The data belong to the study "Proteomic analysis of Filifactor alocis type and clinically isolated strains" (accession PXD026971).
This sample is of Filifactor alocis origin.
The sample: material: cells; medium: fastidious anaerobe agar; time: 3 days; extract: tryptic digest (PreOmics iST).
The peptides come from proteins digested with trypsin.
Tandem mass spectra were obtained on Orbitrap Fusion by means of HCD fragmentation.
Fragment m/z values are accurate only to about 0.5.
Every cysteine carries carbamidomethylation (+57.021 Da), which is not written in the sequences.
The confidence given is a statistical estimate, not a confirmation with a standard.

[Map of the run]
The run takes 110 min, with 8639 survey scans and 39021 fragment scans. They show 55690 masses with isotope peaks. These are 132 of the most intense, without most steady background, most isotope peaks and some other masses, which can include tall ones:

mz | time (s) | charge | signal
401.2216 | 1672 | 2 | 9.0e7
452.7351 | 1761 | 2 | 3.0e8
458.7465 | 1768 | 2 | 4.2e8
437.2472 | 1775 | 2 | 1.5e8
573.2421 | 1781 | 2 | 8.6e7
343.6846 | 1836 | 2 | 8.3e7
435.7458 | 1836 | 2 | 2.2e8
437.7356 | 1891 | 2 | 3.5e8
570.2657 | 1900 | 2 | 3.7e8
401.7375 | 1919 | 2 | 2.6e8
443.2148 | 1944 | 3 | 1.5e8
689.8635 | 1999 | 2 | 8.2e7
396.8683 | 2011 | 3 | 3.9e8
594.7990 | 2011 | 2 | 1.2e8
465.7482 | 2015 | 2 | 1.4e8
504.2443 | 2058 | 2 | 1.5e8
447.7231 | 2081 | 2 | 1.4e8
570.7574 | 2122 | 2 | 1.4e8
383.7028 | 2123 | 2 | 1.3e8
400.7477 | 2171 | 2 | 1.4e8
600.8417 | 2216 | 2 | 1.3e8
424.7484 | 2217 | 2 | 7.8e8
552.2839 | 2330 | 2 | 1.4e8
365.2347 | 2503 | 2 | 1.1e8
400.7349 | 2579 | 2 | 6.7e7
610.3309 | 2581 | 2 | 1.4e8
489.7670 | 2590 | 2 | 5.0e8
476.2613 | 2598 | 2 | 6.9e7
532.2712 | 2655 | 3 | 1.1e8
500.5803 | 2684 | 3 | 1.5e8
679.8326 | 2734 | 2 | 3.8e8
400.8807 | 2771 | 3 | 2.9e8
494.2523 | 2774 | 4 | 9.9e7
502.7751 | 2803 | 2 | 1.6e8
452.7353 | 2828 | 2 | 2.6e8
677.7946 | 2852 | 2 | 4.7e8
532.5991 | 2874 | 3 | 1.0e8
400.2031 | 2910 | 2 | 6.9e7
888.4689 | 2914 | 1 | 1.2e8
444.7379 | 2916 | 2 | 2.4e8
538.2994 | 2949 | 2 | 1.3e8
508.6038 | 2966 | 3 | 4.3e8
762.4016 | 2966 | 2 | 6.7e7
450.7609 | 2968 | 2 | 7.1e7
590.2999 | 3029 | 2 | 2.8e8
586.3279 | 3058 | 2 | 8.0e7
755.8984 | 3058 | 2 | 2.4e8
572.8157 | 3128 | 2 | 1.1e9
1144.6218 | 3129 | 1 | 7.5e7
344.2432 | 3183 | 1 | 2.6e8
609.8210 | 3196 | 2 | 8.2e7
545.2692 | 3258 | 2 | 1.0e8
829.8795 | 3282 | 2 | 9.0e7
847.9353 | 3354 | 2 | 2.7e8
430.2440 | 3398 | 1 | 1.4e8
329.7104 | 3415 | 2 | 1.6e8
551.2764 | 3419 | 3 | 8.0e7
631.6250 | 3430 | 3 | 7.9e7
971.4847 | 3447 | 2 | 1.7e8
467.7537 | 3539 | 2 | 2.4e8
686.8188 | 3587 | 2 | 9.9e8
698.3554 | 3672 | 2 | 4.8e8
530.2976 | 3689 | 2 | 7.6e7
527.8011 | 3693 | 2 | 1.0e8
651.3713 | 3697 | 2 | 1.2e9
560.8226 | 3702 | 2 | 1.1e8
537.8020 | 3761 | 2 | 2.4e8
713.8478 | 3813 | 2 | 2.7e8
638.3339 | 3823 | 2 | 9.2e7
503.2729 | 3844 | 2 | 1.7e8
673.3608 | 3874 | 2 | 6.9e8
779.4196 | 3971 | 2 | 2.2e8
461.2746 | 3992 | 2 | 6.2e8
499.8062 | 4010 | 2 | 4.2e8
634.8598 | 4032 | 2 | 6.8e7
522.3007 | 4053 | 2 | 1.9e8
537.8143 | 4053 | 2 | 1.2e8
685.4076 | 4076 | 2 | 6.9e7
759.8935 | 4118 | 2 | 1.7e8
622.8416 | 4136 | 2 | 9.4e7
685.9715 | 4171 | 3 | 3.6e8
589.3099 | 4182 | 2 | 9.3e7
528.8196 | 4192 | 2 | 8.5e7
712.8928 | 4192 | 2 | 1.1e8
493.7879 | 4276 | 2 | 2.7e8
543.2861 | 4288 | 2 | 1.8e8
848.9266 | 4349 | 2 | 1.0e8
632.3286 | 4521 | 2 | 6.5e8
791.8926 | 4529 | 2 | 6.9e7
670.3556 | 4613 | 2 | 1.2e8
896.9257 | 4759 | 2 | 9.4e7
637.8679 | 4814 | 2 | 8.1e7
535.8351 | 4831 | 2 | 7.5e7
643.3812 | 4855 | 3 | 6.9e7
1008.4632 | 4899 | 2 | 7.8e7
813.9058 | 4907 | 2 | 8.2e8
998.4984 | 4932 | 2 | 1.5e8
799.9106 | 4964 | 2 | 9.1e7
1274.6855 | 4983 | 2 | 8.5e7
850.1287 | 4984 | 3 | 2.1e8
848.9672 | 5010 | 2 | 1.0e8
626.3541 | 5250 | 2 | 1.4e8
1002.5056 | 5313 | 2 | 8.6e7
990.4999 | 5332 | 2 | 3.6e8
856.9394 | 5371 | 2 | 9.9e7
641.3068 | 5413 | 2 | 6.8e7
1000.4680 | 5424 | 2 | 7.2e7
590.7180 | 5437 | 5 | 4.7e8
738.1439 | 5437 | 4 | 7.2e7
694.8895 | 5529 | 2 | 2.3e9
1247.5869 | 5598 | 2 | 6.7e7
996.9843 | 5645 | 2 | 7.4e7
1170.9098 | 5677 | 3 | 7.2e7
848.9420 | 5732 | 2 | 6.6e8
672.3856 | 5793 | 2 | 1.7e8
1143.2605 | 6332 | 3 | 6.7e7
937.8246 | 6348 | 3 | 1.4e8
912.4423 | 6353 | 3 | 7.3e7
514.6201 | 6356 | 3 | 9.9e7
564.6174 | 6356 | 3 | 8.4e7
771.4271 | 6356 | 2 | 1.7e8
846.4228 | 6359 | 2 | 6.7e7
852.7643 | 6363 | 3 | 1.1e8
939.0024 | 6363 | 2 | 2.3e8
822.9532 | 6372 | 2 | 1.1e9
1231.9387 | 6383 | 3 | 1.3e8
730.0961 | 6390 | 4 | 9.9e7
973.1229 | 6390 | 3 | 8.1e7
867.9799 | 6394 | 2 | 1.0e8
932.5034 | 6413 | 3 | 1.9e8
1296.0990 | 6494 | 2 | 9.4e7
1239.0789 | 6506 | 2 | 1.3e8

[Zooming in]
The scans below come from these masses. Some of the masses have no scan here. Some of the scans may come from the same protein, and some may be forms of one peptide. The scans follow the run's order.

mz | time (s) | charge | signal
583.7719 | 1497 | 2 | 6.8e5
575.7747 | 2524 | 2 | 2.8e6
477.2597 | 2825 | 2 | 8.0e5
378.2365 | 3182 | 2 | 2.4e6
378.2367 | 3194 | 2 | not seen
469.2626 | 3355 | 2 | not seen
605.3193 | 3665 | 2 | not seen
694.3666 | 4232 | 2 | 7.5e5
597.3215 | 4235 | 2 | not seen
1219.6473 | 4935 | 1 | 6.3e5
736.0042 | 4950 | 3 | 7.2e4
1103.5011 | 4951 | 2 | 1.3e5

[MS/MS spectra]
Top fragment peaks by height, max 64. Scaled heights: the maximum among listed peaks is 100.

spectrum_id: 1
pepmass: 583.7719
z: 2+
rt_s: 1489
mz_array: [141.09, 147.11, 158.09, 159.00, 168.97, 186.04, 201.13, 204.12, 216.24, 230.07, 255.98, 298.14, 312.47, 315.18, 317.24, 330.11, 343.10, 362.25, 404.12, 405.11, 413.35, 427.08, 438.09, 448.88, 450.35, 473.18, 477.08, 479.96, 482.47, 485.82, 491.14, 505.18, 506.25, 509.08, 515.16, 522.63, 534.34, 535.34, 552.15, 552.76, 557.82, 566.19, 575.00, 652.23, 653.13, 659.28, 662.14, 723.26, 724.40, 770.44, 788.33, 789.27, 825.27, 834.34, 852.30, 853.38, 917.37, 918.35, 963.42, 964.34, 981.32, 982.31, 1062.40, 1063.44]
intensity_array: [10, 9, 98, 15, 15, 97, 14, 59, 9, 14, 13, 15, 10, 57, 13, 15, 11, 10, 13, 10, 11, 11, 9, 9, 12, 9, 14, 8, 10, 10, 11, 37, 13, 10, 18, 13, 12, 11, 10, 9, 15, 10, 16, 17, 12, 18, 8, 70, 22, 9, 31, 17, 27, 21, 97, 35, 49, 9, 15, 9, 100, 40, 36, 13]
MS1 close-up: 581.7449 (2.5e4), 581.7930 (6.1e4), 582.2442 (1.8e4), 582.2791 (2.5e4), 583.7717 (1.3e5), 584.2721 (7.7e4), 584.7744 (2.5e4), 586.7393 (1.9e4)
Possible sequences:
  NAEEAM(+15.99)TSIGK (99%)
Source protein: Multifunctional fusion protein (secD, E8RKA1)
Peak assignments:
  981.32 y9
  158.09 a2
  186.04 b2
  852.30 y8
  723.26 y7
  204.12 y2
  315.18 b3
  982.31 y9 13C
  505.18 y5
  853.38 y8 13C
  724.40 y7 13C
  834.34 y8-18
  515.16 b5
  652.23 y6
  575.00 precursor-18^2+
  168.97 b2-17
  963.42 b9 or y9-18
  506.25 y5 13C
  317.24 y3
  404.12 y4
  427.08 b4-17
  491.14 y9^2+
  362.25 y7^2+
  147.11 y1
  662.14 b6

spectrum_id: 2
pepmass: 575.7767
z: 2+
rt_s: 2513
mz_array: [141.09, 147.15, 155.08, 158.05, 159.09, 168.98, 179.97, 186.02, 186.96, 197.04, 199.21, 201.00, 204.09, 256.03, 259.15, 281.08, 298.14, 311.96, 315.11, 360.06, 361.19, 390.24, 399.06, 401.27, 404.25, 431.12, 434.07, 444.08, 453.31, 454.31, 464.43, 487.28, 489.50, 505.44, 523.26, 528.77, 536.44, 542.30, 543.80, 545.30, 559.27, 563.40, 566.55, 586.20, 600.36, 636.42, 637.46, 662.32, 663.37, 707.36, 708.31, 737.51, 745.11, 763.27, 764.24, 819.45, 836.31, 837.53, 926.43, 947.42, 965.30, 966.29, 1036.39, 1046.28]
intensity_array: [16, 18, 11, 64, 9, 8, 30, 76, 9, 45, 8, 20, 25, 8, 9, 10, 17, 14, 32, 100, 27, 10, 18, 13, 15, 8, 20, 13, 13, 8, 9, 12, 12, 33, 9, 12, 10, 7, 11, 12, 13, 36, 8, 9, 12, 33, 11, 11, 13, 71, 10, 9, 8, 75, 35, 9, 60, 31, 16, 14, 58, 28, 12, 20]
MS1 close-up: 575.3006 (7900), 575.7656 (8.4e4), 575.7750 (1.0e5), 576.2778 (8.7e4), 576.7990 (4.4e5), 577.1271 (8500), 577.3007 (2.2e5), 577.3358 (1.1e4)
Relative to scan 1, this peptide measures about 15.99 Da lighter. Recurring here: that scan's b2, b3, y1, y2, y4 and y5. Moved by the same mass: that scan's y6 to 636.42, y7 to 707.36, y8 to 836.31, y9 to 965.30.
Possible sequences:
  NAEEAMTSIGK (99%)
Source protein: Multifunctional fusion protein (secD, E8RKA1)
Peak assignments:
  186.02 b2
  707.36 y7
  158.05 a2
  836.31 y8
  965.30 y9
  505.44 y5
  636.42 y6
  315.11 b3
  966.29 y9 13C
  204.09 y2
  147.15 y1
  298.14 b3-17
  404.25 y4
  947.42 b9
  444.08 b4
  1036.39 y10
  487.28 y5-18 or a5
  637.46 y6 13C
  708.31 y7 13C
  819.45 y8-17
  168.98 b2-17
  566.55 precursor-18^2+

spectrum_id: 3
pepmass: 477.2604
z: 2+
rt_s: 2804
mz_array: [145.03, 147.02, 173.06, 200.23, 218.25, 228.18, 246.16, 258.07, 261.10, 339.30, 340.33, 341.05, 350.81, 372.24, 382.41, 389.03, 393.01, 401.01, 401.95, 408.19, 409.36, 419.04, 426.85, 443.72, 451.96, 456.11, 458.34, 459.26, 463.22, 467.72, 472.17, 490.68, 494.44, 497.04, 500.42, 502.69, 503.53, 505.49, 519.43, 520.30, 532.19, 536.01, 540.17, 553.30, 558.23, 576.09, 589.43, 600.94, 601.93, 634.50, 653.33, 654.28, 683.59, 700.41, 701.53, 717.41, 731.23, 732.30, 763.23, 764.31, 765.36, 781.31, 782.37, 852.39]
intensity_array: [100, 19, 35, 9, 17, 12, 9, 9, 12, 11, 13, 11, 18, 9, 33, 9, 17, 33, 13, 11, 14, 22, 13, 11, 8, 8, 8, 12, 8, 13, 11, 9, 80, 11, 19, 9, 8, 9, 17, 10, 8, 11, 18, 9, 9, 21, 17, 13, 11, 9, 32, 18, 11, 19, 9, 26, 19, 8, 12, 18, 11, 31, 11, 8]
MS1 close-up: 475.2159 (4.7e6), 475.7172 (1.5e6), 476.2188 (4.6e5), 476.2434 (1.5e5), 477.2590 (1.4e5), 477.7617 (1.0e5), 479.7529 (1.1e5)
Possible sequences:
  TAQLM(+15.99)FVK (99%)
Source protein: Multifunctional fusion protein (secD, E8RKA1)
Peak assignments:
  145.03 a2
  173.06 b2
  653.33 y5
  781.31 y6
  147.02 y1
  764.31 y6-17
  540.17 y4
  654.28 y5 13C
  426.85 y7^2+
  782.37 y6 13C
  765.36 y6-17 13C
  246.16 y2
  852.39 y7

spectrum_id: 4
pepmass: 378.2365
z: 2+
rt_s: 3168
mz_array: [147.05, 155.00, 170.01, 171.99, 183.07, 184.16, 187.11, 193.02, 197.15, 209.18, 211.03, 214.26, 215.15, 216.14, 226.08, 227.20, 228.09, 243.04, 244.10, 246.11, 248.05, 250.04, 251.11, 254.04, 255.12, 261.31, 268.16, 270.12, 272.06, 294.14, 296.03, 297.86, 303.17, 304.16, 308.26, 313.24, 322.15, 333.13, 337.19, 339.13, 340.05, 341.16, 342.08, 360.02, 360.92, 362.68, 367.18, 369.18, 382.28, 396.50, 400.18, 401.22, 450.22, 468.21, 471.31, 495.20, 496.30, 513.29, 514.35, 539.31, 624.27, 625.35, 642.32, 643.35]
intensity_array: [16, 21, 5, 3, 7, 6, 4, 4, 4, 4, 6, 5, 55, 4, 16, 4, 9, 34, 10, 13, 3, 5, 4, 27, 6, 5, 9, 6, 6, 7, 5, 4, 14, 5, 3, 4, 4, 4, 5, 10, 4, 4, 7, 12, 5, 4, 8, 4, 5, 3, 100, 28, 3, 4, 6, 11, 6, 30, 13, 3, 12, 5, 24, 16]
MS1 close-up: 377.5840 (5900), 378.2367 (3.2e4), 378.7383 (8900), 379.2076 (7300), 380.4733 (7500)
Possible sequences:
  IELPGVK (99%)
Source protein: Multifunctional fusion protein (secD, E8RKA1)
Peak assignments:
  400.18 y4
  215.15 a2
  243.04 b2
  513.29 y5
  401.22 y4 13C
  642.32 y6
  147.05 y1
  226.08 b2-17
  303.17 y3
  246.11 y2
  514.35 y5 13C
  624.27 y6-18
  339.13 b3-17
  228.09 y2-18

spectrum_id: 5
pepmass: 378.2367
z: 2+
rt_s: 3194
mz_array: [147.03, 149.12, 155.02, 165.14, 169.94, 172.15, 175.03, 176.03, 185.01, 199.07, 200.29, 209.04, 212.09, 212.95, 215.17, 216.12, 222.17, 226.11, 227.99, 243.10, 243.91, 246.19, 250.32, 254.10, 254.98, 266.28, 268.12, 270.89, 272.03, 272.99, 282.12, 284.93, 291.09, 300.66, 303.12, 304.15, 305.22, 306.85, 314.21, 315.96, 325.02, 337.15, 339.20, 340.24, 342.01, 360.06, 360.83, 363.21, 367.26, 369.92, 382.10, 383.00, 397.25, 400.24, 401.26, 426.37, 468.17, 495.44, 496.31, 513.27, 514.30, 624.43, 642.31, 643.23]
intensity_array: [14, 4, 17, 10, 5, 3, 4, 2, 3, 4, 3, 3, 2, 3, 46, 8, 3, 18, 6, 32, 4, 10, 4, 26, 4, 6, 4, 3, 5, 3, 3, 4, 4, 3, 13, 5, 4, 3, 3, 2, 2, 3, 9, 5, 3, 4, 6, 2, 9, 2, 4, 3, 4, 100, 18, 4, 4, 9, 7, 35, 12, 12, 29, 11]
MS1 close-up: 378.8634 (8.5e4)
Same precursor as scan 4 and at about the same time. Shared peaks include scan 4's b2, y1, y2, y3, y4, y5 and y6.
Possible sequences:
  IELPGVK (99%)
Source protein: Multifunctional fusion protein (secD, E8RKA1)
Peak assignments:
  400.24 y4
  215.17 a2
  513.27 y5
  243.10 b2
  642.31 y6
  401.26 y4 13C
  147.03 y1
  303.12 y3
  514.30 y5 13C
  643.23 y6 13C
  246.19 y2

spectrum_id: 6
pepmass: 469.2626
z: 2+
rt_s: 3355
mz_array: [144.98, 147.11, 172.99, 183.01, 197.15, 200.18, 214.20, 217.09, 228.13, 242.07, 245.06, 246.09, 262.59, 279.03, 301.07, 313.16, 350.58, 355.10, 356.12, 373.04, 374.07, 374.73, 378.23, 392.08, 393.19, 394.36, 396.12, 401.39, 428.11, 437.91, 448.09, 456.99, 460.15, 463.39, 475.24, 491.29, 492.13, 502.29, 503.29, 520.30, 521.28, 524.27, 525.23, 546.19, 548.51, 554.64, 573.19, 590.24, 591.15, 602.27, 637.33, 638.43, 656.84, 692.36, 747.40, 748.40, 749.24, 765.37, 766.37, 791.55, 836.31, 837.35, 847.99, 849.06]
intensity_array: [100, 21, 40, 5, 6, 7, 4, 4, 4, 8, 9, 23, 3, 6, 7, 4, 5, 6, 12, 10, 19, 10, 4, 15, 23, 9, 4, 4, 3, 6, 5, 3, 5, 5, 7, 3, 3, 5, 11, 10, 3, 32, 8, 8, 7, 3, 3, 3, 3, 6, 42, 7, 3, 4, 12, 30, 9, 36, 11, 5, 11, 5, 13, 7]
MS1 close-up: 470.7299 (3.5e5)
Relative to scan 3, the neutral mass is about 16.00 Da lighter. The peaks in common include that scan's b2, y1 and y2. Moved by the same mass: that scan's y4 to 524.27, y5 to 637.33, y6 to 765.37, y7 to 836.31.
Possible sequences:
  TAQLMFVK (99%)
Source protein: Multifunctional fusion protein (secD, E8RKA1)
Peak assignments:
  144.98 a2
  637.33 y5
  172.99 b2
  765.37 y6
  524.27 y4
  748.40 y6-17
  393.19 y3
  246.09 y2
  147.11 y1
  747.40 y6-18
  766.37 y6 13C
  836.31 y7
  749.24 y6-17 13C
  525.23 y4 13C
  301.07 b3
  638.43 y5 13C
  837.35 y7 13C
  228.13 y2-18
  396.12 b4-18
  692.36 b6
  262.59 y4^2+

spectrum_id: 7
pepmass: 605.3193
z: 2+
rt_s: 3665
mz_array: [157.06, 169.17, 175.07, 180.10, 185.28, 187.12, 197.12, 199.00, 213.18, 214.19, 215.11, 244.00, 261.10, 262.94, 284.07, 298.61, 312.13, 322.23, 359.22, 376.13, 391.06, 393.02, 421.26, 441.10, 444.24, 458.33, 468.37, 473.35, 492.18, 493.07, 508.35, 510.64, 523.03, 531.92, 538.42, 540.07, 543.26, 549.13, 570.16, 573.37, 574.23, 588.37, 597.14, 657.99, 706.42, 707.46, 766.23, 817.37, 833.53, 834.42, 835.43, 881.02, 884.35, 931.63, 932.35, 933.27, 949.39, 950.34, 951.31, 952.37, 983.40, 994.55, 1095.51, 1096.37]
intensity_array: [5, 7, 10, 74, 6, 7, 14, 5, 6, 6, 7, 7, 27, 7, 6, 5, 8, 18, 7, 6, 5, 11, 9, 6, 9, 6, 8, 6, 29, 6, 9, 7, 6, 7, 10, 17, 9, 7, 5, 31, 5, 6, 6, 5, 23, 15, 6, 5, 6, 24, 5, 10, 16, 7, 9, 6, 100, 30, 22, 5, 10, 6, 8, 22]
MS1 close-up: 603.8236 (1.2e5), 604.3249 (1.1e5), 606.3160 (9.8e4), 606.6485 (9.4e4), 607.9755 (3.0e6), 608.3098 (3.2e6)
Possible sequences:
  IM(+15.99)DQTIAVFR (99%)
Source protein: Multifunctional fusion protein (secD, E8RKA1)
Peak assignments:
  949.39 y8
  950.34 y8 13C
  492.18 y4
  261.10 b2
  834.42 y7
  706.42 y6
  1096.37 y9
  322.23 y2
  175.07 y1
  421.26 y3
  932.35 y8-17
  376.13 b3
  933.27 y8-17 13C
  493.07 y4 13C
  835.43 y7 13C
  817.37 y7-17
  157.06 y1-18

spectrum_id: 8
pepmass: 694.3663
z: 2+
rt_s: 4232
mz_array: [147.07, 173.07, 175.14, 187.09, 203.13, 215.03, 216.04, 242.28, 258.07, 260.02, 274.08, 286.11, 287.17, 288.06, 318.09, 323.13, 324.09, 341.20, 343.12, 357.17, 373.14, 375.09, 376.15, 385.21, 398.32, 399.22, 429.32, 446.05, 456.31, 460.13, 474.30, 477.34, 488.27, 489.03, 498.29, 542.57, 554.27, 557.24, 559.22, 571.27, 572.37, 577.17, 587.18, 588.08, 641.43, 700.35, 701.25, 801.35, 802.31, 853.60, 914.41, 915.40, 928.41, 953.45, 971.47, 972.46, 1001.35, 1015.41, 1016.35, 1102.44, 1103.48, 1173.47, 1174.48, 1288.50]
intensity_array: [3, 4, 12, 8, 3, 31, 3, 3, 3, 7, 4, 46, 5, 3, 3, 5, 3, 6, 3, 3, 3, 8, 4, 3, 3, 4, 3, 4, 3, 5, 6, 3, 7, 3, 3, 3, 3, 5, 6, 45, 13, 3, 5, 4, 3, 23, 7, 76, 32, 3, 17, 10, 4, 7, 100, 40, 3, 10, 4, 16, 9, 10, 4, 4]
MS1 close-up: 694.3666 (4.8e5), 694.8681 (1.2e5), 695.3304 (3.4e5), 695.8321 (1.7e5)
Possible sequences:
  VDAMGLTEPSIVR (99%)
Source protein: Multifunctional fusion protein (secD, E8RKA1)
Peak assignments:
  971.47 y9
  801.35 y7
  286.11 b3
  571.27 y5
  972.46 y9 13C
  802.31 y7 13C
  215.03 b2
  700.35 y6
  914.41 b9 or y8
  1102.44 y10
  572.37 y5 13C
  175.14 y1
  1173.47 y11
  1103.48 y10 13C
  187.09 a2
  953.45 y9-18
  701.25 y6 13C
  474.30 y4
  559.22 a6
  587.18 b6
  274.08 y2
  1174.48 y11 13C
  1288.50 y12
  446.05 a5
  399.22 b4-18
  554.27 y5-17
  1001.35 b10
  258.07 a3

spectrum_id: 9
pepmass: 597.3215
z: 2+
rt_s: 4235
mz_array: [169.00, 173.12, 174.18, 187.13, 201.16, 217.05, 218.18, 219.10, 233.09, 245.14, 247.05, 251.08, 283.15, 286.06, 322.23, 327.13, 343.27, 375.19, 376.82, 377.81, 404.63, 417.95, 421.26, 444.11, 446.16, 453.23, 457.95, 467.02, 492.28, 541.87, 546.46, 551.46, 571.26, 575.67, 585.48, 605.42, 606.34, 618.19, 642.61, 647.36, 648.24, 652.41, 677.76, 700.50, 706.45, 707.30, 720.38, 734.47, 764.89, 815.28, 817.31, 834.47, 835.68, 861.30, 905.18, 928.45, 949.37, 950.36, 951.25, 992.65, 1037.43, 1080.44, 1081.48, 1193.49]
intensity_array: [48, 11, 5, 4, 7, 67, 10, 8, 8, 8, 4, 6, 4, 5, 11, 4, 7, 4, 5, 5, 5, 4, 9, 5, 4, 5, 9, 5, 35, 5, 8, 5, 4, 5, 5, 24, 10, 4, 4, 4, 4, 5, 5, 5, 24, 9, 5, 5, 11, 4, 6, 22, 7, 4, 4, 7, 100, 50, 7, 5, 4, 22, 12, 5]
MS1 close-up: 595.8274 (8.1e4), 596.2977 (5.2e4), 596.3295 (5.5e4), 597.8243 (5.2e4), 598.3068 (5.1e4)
Relative to scan 7, the neutral mass is about 16.00 Da lighter. Recurring here: scan 7's y2, y3, y4, y6, y7 and y8. Moved by the same mass: scan 7's b2 to 245.14, y9 to 1080.44.
Possible sequences:
  IMDQTIAVFR (99%)
Source protein: Multifunctional fusion protein (secD, E8RKA1)
Peak assignments:
  949.37 y8
  217.05 a2
  950.36 y8 13C
  492.28 y4
  706.45 y6
  605.42 y5
  834.47 y7
  1080.44 y9
  1081.48 y9 13C
  322.23 y2
  606.34 y5 13C
  707.30 y6 13C
  421.26 y3
  245.14 b2
  571.26 b5-18
  417.95 y7^2+

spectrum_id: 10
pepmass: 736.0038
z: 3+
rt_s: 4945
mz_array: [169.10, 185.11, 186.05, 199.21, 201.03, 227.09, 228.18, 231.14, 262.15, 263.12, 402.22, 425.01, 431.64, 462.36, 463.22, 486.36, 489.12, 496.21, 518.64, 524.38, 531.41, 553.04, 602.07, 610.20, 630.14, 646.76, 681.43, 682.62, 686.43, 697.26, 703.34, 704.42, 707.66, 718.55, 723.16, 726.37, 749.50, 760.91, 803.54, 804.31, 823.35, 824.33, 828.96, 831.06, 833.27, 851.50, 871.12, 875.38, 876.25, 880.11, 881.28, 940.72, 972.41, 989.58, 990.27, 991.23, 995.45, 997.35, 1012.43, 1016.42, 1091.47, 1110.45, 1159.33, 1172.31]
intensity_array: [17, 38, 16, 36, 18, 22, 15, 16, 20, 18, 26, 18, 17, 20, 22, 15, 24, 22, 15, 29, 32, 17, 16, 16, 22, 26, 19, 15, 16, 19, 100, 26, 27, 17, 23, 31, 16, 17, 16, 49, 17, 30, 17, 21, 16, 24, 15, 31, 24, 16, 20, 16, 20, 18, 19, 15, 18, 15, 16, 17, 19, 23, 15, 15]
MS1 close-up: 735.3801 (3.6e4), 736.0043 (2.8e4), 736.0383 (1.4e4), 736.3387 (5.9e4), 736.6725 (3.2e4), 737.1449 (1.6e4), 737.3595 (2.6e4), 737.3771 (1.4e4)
Possible sequences:
  GGFYVVYEAETDATGDELNR (99%)
Source protein: Multifunctional fusion protein (secD, E8RKA1)
Peak assignments:
  703.34 y6
  804.31 y7
  531.41 y4
  875.38 y8
  524.38 b5
  704.42 y6 13C
  402.22 y3
  262.15 b3
  972.41 y9-18
  990.27 y9
  1091.47 y10
  425.01 b4
  1016.42 b19^2+
  991.23 y9 13C

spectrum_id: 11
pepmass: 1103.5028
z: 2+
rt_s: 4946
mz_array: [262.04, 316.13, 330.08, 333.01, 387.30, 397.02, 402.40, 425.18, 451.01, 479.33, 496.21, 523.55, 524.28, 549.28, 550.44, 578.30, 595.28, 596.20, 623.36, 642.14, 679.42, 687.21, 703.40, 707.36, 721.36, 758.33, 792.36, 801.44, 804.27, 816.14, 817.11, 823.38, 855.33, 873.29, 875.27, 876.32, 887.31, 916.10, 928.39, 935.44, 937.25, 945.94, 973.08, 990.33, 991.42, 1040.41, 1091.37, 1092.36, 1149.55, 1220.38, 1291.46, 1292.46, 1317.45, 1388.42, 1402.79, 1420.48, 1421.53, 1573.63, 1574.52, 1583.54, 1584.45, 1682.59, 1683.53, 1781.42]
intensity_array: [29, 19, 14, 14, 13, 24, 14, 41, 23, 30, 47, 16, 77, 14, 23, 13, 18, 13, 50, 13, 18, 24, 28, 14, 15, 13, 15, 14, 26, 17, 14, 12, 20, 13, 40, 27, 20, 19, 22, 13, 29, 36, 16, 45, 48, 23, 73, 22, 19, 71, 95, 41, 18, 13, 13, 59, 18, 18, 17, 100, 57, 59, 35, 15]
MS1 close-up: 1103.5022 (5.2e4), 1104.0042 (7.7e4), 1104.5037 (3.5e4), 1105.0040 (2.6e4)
The same neutral mass as scan 10, in a different charge state and at about the same time. The peaks in common include scan 10's b3, b4, b5, y6, y7, y8, y9 and y10.
Possible sequences:
  GGFYVVYEAETDATGDELNR (99%)
Source protein: Multifunctional fusion protein (secD, E8RKA1)
Peak assignments:
  1583.54 y14
  1291.46 y12
  524.28 b5
  1091.37 y10
  1220.38 y11
  1420.48 y13
  1682.59 y15
  1584.45 y14 13C
  623.36 b6
  990.33 y9
  1292.46 y12 13C
  425.18 b4
  875.27 y8
  1683.53 y15 13C
  262.04 b3
  703.40 y6
  876.32 y8 13C
  804.27 y7
  397.02 a4
  1092.36 y10 13C
  887.31 a8
  1421.53 y13 13C
  595.28 a6
  973.08 y17^2+
  792.36 y14^2+
  758.33 a7

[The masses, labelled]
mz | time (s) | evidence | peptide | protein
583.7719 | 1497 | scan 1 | NAEEAM(+15.99)TSIGK | secD
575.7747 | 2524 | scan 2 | NAEEAMTSIGK | secD
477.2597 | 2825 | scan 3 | TAQLM(+15.99)FVK | secD
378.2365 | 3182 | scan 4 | IELPGVK | secD
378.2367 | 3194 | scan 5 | IELPGVK | secD
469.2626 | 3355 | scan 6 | TAQLMFVK | secD
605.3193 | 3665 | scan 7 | IM(+15.99)DQTIAVFR | secD
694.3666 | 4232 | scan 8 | VDAMGLTEPSIVR | secD
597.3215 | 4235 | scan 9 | IMDQTIAVFR | secD
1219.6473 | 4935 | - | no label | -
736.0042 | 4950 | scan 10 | GGFYVVYEAETDATGDELNR | secD
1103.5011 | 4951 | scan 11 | GGFYVVYEAETDATGDELNR | secD

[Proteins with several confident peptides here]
- Scans 1, 2, 3, 4, 5, 6, 7, 8, 9, 10 and 11: 6 peptides of Multifunctional fusion protein (secD, E8RKA1). These scans cover residues 52-81, 84-96 and 104-129 of its 713 residues.